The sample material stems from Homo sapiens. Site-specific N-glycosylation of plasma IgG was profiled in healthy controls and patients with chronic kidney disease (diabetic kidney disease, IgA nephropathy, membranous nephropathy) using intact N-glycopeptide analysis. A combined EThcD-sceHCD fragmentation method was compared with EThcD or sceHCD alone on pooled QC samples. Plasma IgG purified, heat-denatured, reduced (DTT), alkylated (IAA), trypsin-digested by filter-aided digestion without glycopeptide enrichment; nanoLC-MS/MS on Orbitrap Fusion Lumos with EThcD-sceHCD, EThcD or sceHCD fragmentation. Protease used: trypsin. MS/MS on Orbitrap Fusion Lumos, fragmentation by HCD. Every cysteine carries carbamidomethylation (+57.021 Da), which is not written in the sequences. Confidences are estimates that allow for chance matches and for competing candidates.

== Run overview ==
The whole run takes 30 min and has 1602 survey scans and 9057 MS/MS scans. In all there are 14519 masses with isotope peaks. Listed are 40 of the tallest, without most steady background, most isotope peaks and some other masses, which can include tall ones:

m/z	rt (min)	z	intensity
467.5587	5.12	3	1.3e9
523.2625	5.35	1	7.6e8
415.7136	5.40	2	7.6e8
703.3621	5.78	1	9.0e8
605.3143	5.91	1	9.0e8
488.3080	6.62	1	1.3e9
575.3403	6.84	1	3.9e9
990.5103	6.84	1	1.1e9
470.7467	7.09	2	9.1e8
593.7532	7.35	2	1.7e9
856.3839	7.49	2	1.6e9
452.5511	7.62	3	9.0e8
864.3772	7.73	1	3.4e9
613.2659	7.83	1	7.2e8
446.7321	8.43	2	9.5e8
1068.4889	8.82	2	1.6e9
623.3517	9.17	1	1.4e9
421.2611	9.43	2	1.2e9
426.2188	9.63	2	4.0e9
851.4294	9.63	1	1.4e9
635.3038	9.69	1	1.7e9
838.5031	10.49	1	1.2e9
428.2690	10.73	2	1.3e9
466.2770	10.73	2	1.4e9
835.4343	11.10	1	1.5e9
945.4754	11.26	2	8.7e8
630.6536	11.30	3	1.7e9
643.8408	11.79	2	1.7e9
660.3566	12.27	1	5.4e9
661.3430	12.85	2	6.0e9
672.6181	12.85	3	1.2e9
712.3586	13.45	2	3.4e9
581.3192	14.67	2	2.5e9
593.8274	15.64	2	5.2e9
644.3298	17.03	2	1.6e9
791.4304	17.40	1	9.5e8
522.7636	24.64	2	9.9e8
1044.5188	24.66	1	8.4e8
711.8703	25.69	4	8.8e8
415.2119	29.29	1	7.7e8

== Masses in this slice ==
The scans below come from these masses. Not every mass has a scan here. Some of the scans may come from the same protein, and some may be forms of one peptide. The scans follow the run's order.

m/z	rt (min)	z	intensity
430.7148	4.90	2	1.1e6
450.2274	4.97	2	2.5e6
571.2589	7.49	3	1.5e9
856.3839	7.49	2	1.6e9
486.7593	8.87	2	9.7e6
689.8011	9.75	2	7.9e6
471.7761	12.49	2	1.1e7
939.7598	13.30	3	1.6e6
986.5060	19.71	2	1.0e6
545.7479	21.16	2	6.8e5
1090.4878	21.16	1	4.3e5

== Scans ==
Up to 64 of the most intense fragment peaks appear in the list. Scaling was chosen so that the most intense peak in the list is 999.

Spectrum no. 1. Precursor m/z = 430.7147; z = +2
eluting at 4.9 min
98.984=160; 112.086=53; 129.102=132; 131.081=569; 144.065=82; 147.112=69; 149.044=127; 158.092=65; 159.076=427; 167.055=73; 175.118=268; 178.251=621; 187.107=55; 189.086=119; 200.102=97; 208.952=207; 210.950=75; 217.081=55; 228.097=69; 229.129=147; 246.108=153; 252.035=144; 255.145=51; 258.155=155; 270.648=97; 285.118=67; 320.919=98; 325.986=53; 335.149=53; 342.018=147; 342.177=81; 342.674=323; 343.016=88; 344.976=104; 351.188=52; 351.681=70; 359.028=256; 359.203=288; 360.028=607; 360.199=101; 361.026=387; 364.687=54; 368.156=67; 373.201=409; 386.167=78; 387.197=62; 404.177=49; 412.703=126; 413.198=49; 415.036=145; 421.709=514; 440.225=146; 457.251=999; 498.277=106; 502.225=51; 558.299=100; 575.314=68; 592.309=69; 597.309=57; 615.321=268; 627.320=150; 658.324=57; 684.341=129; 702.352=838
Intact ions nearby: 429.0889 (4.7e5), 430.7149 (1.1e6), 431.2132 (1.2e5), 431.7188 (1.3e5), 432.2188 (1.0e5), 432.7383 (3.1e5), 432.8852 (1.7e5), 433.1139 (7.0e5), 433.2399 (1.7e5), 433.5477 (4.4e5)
Peptide call: SASGTPGQR
Match probability: 99%
Alternative assignments: none
Protein: Immunoglobulin lambda variable 1-47 (IGLV1-47, P01700) (or a close relative)
Fragment assignments:
98.984=160 ?; 112.086=53 Imm-R-NH3; 129.102=132 ?; 131.081=569 a2+; 144.065=82 ?; 147.112=69 ?; 149.044=127 ?; 158.092=65 y1-NH3+; 159.076=427 b2+; 167.055=73 ?; 175.118=268 y1+; 178.251=621 ?; 187.107=55 ?; 189.086=119 ?; 200.102=97 ?; 208.952=207 ?; 210.950=75 ?; 217.081=55 ?; 228.097=69 b3-H2O+; 229.129=147 y4++; 246.108=153 b3+; 252.035=144 ?; 255.145=51 ?; 258.155=155 ?; 270.648=97 y5-H2O++; 285.118=67 b4-H2O+; 320.919=98 ?; 325.986=53 ?; 335.149=53 ?; 342.018=147 ?; 342.177=81 ?; 342.674=323 y7-H2O++; 343.016=88 ?; 344.976=104 ?; 351.188=52 ?; 351.681=70 y7++; 359.028=256 ?; 359.203=288 ?; 360.028=607 ?; 360.199=101 y3+; 361.026=387 ?; 364.687=54 ?; 368.156=67 ?; 373.201=409 ?; 386.167=78 b5-H2O+; 387.197=62 y8++; 404.177=49 b5+; 412.703=126 ?; 413.198=49 ?; 415.036=145 ?; 421.709=514 parent-H2O++; 440.225=146 y4-NH3+; 457.251=999 y4+; 498.277=106 ?; 502.225=51 ?; 558.299=100 y5+; 575.314=68 ?; 592.309=69 ?; 597.309=57 y6-H2O+; 615.321=268 y6+; 627.320=150 ?; 658.324=57 ?; 684.341=129 y7-H2O+; 702.352=838 y7+

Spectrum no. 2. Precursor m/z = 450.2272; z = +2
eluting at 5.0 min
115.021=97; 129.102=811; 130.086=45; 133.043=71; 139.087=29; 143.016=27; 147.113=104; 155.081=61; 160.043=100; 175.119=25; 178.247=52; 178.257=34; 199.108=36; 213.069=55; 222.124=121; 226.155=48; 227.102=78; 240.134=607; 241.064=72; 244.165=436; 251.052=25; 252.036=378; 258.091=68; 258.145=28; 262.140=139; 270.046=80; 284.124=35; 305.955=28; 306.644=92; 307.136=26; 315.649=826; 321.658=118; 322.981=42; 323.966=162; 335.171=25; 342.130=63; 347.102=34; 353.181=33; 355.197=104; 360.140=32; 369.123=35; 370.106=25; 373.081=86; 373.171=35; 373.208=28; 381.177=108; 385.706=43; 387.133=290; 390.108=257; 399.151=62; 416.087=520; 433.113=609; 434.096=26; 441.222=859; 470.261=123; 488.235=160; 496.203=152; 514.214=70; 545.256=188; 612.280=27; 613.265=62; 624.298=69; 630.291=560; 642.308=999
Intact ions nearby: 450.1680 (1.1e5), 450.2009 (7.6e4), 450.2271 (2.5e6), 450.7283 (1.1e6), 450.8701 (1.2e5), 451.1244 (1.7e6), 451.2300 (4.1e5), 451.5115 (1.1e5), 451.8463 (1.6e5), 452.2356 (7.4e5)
Peptide call: EKPGPEDK
Match probability: 98%
Alternative assignments: none
Protein: Folate receptor alpha (FOLR1, P15328)
Fragment assignments:
115.021=97 ?; 129.102=811 y1-H2O+; 130.086=45 y1-NH3+; 133.043=71 ?; 139.087=29 ?; 143.016=27 ?; 147.113=104 y1+; 155.081=61 ?; 160.043=100 ?; 175.119=25 ?; 178.247=52 ?; 178.257=34 ?; 199.108=36 ?; 213.069=55 ?; 222.124=121 ?; 226.155=48 ?; 227.102=78 ?; 240.134=607 b2-H2O+; 241.064=72 ?; 244.165=436 ?; 251.052=25 ?; 252.036=378 ?; 258.091=68 ?; 258.145=28 b2+; 262.140=139 y2+; 270.046=80 ?; 284.124=35 int GPE; 305.955=28 ?; 306.644=92 ?; 307.136=26 ?; 315.649=826 ?; 321.658=118 y6++; 322.981=42 ?; 323.966=162 ?; 335.171=25 ?; 342.130=63 int PED; 347.102=34 ?; 353.181=33 ?; 355.197=104 b3+; 360.140=32 ?; 369.123=35 ?; 370.106=25 ?; 373.081=86 ?; 373.171=35 y3-H2O+; 373.208=28 ?; 381.177=108 int PGPE; 385.706=43 y7++; 387.133=290 ?; 390.108=257 ?; 399.151=62 int GPED; 416.087=520 ?; 433.113=609 ?; 434.096=26 ?; 441.222=859 parent-H2O++; 470.261=123 ?; 488.235=160 y4+; 496.203=152 int PGPED; 514.214=70 ?; 545.256=188 y5+; 612.280=27 ?; 613.265=62 ?; 624.298=69 y6-H2O+; 630.291=560 ?; 642.308=999 y6+

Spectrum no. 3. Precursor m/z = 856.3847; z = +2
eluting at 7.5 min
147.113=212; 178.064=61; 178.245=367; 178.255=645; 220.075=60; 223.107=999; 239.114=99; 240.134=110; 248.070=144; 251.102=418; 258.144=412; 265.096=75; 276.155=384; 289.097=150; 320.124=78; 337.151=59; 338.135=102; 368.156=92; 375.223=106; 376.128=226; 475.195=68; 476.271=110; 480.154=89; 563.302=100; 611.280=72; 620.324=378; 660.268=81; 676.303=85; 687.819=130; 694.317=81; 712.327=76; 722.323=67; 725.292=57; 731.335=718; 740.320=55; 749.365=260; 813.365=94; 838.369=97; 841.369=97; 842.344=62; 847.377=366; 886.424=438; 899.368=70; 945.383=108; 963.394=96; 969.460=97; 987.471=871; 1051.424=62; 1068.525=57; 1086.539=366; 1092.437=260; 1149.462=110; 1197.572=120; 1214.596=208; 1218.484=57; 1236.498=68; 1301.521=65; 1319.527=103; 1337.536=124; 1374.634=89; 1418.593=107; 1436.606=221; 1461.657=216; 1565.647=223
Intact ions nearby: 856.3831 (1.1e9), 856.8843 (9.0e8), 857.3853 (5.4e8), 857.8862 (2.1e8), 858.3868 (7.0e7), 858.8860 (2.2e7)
Peptide call: SYSCQVTHEGSTVEK
Match probability: 99%
Alternative assignments: none
Protein: Immunoglobulin lambda-1 light chain (P0DOX8) (or a close relative)
Fragment assignments:
147.113=212 y1+; 178.064=61 ?; 178.245=367 ?; 178.255=645 ?; 220.075=60 int SC-CO; 223.107=999 a2+; 239.114=99 int TH; 240.134=110 ?; 248.070=144 int SC; 251.102=418 b2+; 258.144=412 y2-H2O+; 265.096=75 ?; 276.155=384 y2+; 289.097=150 int CQ; 320.124=78 b3-H2O+; 337.151=59 ?; 338.135=102 b3+; 368.156=92 int THE; 375.223=106 y3+; 376.128=226 int SCQ; 475.195=68 int SCQV; 476.271=110 y4+; 480.154=89 b4-H2O+; 563.302=100 y5+; 611.280=72 ?; 620.324=378 y6+; 660.268=81 b12-H2O++; 676.303=85 ?; 687.819=130 y12++; 694.317=81 ?; 712.327=76 ?; 722.323=67 y13-H2O++; 725.292=57 b6+; 731.335=718 y13++; 740.320=55 ?; 749.365=260 y7+; 813.365=94 ?; 838.369=97 ?; 841.369=97 ?; 842.344=62 ?; 847.377=366 parent-H2O++; 886.424=438 y8+; 899.368=70 ?; 945.383=108 b8-H2O+; 963.394=96 b8+; 969.460=97 y9-H2O+; 987.471=871 y9+; 1051.424=62 ?; 1068.525=57 y10-H2O+; 1086.539=366 y10+; 1092.437=260 b9+; 1149.462=110 b10+; 1197.572=120 y11-NH3+; 1214.596=208 y11+; 1218.484=57 b11-H2O+; 1236.498=68 b11+; 1301.521=65 ?; 1319.527=103 b12-H2O+; 1337.536=124 b12+; 1374.634=89 y12+; 1418.593=107 b13-H2O+; 1436.606=221 b13+; 1461.657=216 y13+; 1565.647=223 b14+

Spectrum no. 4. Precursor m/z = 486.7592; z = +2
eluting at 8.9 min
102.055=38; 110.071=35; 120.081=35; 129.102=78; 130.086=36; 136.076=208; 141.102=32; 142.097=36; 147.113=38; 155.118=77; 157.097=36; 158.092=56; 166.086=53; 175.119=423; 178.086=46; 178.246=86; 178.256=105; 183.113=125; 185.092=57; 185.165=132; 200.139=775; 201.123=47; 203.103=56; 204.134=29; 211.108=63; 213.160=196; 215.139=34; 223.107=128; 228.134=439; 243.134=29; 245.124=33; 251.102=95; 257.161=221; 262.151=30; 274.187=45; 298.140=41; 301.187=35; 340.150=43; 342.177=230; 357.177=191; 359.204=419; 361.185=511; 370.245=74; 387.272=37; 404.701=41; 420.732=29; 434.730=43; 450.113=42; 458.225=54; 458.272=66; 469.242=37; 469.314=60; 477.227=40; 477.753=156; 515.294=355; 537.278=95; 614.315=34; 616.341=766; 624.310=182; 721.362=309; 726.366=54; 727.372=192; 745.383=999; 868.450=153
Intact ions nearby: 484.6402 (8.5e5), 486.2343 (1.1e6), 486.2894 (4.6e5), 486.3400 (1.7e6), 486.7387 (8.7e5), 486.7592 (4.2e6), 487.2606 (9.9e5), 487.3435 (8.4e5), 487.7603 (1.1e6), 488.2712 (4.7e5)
Peptide call: NLETGVPSR
Match probability: 99%
Alternative assignments: none
Protein: Immunoglobulin kappa variable 1-33 (IGKV1-33, P01594)
Fragment assignments:
102.055=38 Imm-E; 110.071=35 ?; 120.081=35 ?; 129.102=78 int GV-CO; 130.086=36 ?; 136.076=208 ?; 141.102=32 ?; 142.097=36 ?; 147.113=38 ?; 155.118=77 ?; 157.097=36 int GV; 158.092=56 y1-NH3+; 166.086=53 ?; 175.119=423 y1+; 178.086=46 ?; 178.246=86 ?; 178.256=105 ?; 183.113=125 ?; 185.092=57 int PS; 185.165=132 ?; 200.139=775 a2+; 201.123=47 ?; 203.103=56 ?; 204.134=29 ?; 211.108=63 b2-NH3+; 213.160=196 ?; 215.139=34 int LE-CO; 223.107=128 ?; 228.134=439 b2+; 243.134=29 int LE; 245.124=33 y2-NH3+; 251.102=95 ?; 257.161=221 ?; 262.151=30 y2+; 274.187=45 ?; 298.140=41 ?; 301.187=35 ?; 340.150=43 b3-NH3+; 342.177=230 y3-NH3+; 357.177=191 b3+; 359.204=419 y3+; 361.185=511 ?; 370.245=74 ?; 387.272=37 ?; 404.701=41 ?; 420.732=29 y8-H2O++; 434.730=43 ?; 450.113=42 ?; 458.225=54 b4+; 458.272=66 y4+; 469.242=37 ?; 469.314=60 ?; 477.227=40 ?; 477.753=156 parent-H2O++; 515.294=355 y5+; 537.278=95 ?; 614.315=34 b6+; 616.341=766 y6+; 624.310=182 ?; 721.362=309 ?; 726.366=54 ?; 727.372=192 y7-H2O+; 745.383=999 y7+; 868.450=153 ?

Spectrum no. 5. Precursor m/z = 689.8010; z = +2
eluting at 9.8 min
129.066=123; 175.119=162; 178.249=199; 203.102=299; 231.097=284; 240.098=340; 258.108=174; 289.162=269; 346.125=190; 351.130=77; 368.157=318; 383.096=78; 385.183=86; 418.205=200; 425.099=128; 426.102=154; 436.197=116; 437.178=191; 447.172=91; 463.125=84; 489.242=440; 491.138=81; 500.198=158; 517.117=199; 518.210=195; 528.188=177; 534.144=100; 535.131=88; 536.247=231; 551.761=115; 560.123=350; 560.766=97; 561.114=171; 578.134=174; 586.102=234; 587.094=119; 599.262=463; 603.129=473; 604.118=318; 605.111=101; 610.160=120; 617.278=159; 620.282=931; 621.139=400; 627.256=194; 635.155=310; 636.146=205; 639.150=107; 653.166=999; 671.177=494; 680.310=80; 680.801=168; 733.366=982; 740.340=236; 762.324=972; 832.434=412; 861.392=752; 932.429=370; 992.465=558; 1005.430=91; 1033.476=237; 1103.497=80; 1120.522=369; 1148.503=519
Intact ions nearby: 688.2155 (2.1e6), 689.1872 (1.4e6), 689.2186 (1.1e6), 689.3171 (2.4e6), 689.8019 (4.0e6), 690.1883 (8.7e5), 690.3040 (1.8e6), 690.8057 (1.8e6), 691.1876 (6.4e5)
Peptide call: TEDTAVYYCTR
Match probability: 99%
Alternative assignments: none
Protein: Immunoglobulin heavy variable 3-49 (IGHV3-49, A0A0A0MS15) (or a close relative)
Fragment assignments:
129.066=123 ?; 175.119=162 y1+; 178.249=199 ?; 203.102=299 a2+; 231.097=284 b2+; 240.098=340 ?; 258.108=174 ?; 289.162=269 ?; 346.125=190 b3+; 351.130=77 ?; 368.157=318 ?; 383.096=78 ?; 385.183=86 ?; 418.205=200 ?; 425.099=128 ?; 426.102=154 ?; 436.197=116 y3+; 437.178=191 ?; 447.172=91 b4+; 463.125=84 ?; 489.242=440 ?; 491.138=81 ?; 500.198=158 b5-H2O+; 517.117=199 ?; 518.210=195 b5+; 528.188=177 ?; 534.144=100 ?; 535.131=88 ?; 536.247=231 ?; 551.761=115 ?; 560.123=350 ?; 560.766=97 ?; 561.114=171 ?; 578.134=174 ?; 586.102=234 ?; 587.094=119 ?; 599.262=463 y4+; 603.129=473 ?; 604.118=318 ?; 605.111=101 ?; 610.160=120 ?; 617.278=159 b6+; 620.282=931 ?; 621.139=400 ?; 627.256=194 ?; 635.155=310 ?; 636.146=205 ?; 639.150=107 ?; 653.166=999 ?; 671.177=494 ?; 680.310=80 ?; 680.801=168 parent-H2O++; 733.366=982 ?; 740.340=236 ?; 762.324=972 y5+; 832.434=412 ?; 861.392=752 y6+; 932.429=370 y7+; 992.465=558 ?; 1005.430=91 ?; 1033.476=237 y8+; 1103.497=80 ?; 1120.522=369 ?; 1148.503=519 y9+

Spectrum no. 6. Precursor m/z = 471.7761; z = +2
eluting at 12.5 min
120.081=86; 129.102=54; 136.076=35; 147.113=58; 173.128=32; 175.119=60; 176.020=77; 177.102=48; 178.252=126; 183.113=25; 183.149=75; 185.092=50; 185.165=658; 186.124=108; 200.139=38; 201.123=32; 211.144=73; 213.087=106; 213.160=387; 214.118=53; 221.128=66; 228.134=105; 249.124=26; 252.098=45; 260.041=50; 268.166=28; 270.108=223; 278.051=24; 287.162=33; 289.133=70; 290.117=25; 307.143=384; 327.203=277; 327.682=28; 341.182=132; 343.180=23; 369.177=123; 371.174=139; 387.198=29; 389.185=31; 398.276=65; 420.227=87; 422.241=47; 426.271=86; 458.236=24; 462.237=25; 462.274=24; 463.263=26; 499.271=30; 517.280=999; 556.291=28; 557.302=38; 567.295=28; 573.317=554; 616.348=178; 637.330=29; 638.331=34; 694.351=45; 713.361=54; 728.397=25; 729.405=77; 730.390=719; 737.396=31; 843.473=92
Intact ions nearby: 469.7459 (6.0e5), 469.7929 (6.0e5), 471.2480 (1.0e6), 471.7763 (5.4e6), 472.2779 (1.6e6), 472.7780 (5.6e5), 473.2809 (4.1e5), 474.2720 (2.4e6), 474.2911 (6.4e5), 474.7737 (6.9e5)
Peptide call: VLNVPLCK
Match probability: 99%
Alternative assignments: none
Protein: Folate receptor alpha (FOLR1, P15328)
Fragment assignments:
120.081=86 ?; 129.102=54 y1-H2O+; 136.076=35 ?; 147.113=58 y1+; 173.128=32 ?; 175.119=60 ?; 176.020=77 ?; 177.102=48 ?; 178.252=126 ?; 183.113=25 ?; 183.149=75 int PL-CO; 185.092=50 ?; 185.165=658 a2+; 186.124=108 int NV-CO; 200.139=38 int LN-CO; 201.123=32 ?; 211.144=73 int PL; 213.087=106 ?; 213.160=387 b2+; 214.118=53 int NV; 221.128=66 ?; 228.134=105 int LN; 249.124=26 ?; 252.098=45 ?; 260.041=50 ?; 268.166=28 ?; 270.108=223 ?; 278.051=24 ?; 287.162=33 ?; 289.133=70 y2-H2O+; 290.117=25 y2-NH3+; 307.143=384 y2+; 327.203=277 b3+; 327.682=28 ?; 341.182=132 ?; 343.180=23 ?; 369.177=123 ?; 371.174=139 int PLC; 387.198=29 ?; 389.185=31 ?; 398.276=65 a4+; 420.227=87 y3+; 422.241=47 y7++; 426.271=86 b4+; 458.236=24 ?; 462.237=25 ?; 462.274=24 ?; 463.263=26 parent-NH3++; 499.271=30 y4-H2O+; 517.280=999 y4+; 556.291=28 ?; 557.302=38 ?; 567.295=28 ?; 573.317=554 ?; 616.348=178 y5+; 637.330=29 ?; 638.331=34 ?; 694.351=45 ?; 713.361=54 y6-NH3+; 728.397=25 ?; 729.405=77 ?; 730.390=719 y6+; 737.396=31 ?; 843.473=92 y7+

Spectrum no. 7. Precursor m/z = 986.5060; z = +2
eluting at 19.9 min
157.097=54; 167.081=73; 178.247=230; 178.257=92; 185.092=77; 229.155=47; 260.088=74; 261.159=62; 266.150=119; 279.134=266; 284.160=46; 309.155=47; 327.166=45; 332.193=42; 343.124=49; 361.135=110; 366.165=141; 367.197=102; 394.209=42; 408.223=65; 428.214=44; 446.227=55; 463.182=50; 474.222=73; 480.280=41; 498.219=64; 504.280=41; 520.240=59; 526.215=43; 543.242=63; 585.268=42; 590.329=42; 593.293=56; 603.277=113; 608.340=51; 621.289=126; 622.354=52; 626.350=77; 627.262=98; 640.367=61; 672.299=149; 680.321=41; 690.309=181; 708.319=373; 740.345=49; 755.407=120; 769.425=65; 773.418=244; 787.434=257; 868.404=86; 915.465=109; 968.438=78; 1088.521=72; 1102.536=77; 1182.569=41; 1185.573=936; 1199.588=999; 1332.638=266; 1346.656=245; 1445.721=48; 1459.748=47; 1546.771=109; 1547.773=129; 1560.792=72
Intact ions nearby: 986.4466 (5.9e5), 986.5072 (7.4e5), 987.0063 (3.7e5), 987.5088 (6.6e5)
Peptide call: NPTVTLFPPSSEELQANK
Match probability: 90%
Alternative assignments: none
Protein: Immunoglobulin lambda-1 light chain (P0DOX8) (or a close relative)
Fragment assignments:
157.097=54 ?; 167.081=73 ?; 178.247=230 ?; 178.257=92 ?; 185.092=77 ?; 229.155=47 ?; 260.088=74 ?; 261.159=62 ?; 266.150=119 ?; 279.134=266 ?; 284.160=46 ?; 309.155=47 ?; 327.166=45 ?; 332.193=42 y3+; 343.124=49 ?; 361.135=110 ?; 366.165=141 ?; 367.197=102 ?; 394.209=42 b4-H2O+; 408.223=65 ?; 428.214=44 ?; 446.227=55 ?; 463.182=50 ?; 474.222=73 ?; 480.280=41 ?; 498.219=64 int PPSSE; 504.280=41 ?; 520.240=59 ?; 526.215=43 ?; 543.242=63 ?; 585.268=42 ?; 590.329=42 ?; 593.293=56 ?; 603.277=113 ?; 608.340=51 b6-H2O+; 621.289=126 ?; 622.354=52 ?; 626.350=77 b6+; 627.262=98 int PPSSEE; 640.367=61 ?; 672.299=149 ?; 680.321=41 ?; 690.309=181 ?; 708.319=373 ?; 740.345=49 ?; 755.407=120 b7-H2O+; 769.425=65 ?; 773.418=244 b7+; 787.434=257 ?; 868.404=86 ?; 915.465=109 ?; 968.438=78 ?; 1088.521=72 ?; 1102.536=77 y10+; 1182.569=41 y11-NH3+; 1185.573=936 ?; 1199.588=999 y11+; 1332.638=266 ?; 1346.656=245 y12+; 1445.721=48 ?; 1459.748=47 y13+; 1546.771=109 ?; 1547.773=129 ?; 1560.792=72 y14+

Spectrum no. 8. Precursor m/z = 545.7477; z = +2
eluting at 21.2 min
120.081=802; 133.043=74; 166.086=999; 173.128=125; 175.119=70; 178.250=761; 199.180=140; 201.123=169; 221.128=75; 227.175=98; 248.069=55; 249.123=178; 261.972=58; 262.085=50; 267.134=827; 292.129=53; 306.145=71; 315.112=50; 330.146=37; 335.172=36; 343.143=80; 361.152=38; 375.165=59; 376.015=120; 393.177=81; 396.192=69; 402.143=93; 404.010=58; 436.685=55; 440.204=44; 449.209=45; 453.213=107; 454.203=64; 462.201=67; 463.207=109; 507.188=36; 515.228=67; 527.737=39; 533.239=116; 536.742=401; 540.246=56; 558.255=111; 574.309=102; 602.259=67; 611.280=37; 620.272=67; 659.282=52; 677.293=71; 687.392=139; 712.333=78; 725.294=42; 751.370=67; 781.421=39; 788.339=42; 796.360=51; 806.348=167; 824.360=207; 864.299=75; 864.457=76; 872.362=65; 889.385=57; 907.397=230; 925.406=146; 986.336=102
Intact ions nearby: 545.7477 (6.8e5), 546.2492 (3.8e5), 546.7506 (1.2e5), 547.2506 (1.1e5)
Peptide call: LSCTASGFTF
Match probability: 99%
Alternative assignments: none
Protein: Immunoglobulin heavy variable 3-49 (IGHV3-49, A0A0A0MS15)
Fragment assignments:
120.081=802 Imm-F; 133.043=74 Imm-C(cam); 166.086=999 y1+; 173.128=125 a2+; 175.119=70 ?; 178.250=761 ?; 199.180=140 ?; 201.123=169 b2+; 221.128=75 ?; 227.175=98 ?; 248.069=55 int SC; 249.123=178 y2-H2O+; 261.972=58 ?; 262.085=50 int CT; 267.134=827 y2+; 292.129=53 int SGF; 306.145=71 int GFT; 315.112=50 ?; 330.146=37 ?; 335.172=36 ?; 343.143=80 b3-H2O+; 361.152=38 b3+; 375.165=59 ?; 376.015=120 ?; 393.177=81 int SGFT; 396.192=69 y3-H2O+; 402.143=93 ?; 404.010=58 ?; 436.685=55 ?; 440.204=44 ?; 449.209=45 ?; 453.213=107 y4-H2O+; 454.203=64 ?; 462.201=67 b4+; 463.207=109 ?; 507.188=36 ?; 515.228=67 b5-H2O+; 527.737=39 ?; 533.239=116 b5+; 536.742=401 parent-H2O++; 540.246=56 y5-H2O+; 558.255=111 y5+; 574.309=102 ?; 602.259=67 b6-H2O+; 611.280=37 y6-H2O+; 620.272=67 b6+; 659.282=52 b7-H2O+; 677.293=71 b7+; 687.392=139 ?; 712.333=78 y7-H2O+; 725.294=42 ?; 751.370=67 ?; 781.421=39 ?; 788.339=42 ?; 796.360=51 a8+; 806.348=167 b8-H2O+; 824.360=207 b8+; 864.299=75 ?; 864.457=76 ?; 872.362=65 y8-H2O+; 889.385=57 ?; 907.397=230 b9-H2O+; 925.406=146 b9+; 986.336=102 ?

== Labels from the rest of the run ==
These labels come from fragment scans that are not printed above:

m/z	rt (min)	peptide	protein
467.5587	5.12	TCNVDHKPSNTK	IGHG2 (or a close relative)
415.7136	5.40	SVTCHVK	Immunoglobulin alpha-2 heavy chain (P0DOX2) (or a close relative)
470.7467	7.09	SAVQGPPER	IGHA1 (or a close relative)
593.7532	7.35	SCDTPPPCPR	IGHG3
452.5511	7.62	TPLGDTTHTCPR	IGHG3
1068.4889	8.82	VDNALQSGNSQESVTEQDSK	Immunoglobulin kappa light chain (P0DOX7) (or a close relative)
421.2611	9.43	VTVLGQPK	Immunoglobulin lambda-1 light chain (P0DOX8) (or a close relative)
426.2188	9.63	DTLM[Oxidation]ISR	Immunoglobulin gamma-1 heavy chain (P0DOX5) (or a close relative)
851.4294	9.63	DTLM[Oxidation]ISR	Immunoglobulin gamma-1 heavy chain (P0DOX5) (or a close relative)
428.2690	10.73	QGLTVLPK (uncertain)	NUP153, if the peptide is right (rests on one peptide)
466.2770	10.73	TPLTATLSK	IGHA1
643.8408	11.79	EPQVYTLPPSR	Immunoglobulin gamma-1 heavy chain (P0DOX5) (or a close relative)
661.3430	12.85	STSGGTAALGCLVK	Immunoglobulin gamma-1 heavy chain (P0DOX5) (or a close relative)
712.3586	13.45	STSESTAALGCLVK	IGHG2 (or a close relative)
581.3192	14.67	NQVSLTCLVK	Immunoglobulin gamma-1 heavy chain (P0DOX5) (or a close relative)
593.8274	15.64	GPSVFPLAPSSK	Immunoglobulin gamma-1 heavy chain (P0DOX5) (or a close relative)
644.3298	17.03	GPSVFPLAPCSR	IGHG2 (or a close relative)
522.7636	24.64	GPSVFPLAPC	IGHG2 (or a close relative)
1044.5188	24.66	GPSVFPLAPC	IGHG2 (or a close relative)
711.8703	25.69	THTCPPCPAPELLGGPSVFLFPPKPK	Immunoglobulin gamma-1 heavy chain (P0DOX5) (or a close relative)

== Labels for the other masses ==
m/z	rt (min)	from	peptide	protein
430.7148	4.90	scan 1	SASGTPGQR	IGLV1-47 (or a close relative)
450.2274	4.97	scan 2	EKPGPEDK	FOLR1
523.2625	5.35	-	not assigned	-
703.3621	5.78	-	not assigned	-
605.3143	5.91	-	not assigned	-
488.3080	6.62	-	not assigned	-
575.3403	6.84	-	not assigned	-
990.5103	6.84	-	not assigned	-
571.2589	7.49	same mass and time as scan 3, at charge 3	SYSCQVTHEGSTVEK	Immunoglobulin lambda-1 light chain (P0DOX8) (or a close relative)
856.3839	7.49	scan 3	SYSCQVTHEGSTVEK	Immunoglobulin lambda-1 light chain (P0DOX8) (or a close relative)
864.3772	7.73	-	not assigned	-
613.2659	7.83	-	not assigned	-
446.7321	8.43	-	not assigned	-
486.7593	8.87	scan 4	NLETGVPSR	IGKV1-33
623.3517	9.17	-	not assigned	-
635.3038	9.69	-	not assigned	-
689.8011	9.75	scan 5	TEDTAVYYCTR	IGHV3-49 (or a close relative)
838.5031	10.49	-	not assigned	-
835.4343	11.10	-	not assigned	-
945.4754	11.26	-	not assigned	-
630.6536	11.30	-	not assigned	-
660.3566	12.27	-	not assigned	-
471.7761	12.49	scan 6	VLNVPLCK	FOLR1
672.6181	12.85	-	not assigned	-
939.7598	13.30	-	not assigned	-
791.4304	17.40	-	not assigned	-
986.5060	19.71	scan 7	NPTVTLFPPSSEELQANK	Immunoglobulin lambda-1 light chain (P0DOX8) (or a close relative)
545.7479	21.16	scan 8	LSCTASGFTF	IGHV3-49
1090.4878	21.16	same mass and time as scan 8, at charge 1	LSCTASGFTF	IGHV3-49
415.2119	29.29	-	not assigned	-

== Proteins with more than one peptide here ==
- Scans 2 and 6: 2 peptides of Folate receptor alpha (FOLR1, P15328). These scans cover residues 45-52 and 129-136 of its 257 residues.
- Scans 3 and 7: 2 peptides of Immunoglobulin lambda-1 light chain (P0DOX8). These scans cover residues 116-133 and 194-208 of its 216 residues. Each could also come from a close relative.
- Scans 5 and 8: 2 peptides of Immunoglobulin heavy variable 3-49 (IGHV3-49, A0A0A0MS15). These scans cover residues 39-48 and 109-119 of its 119 residues. 1 of the peptides could also come from a close relative.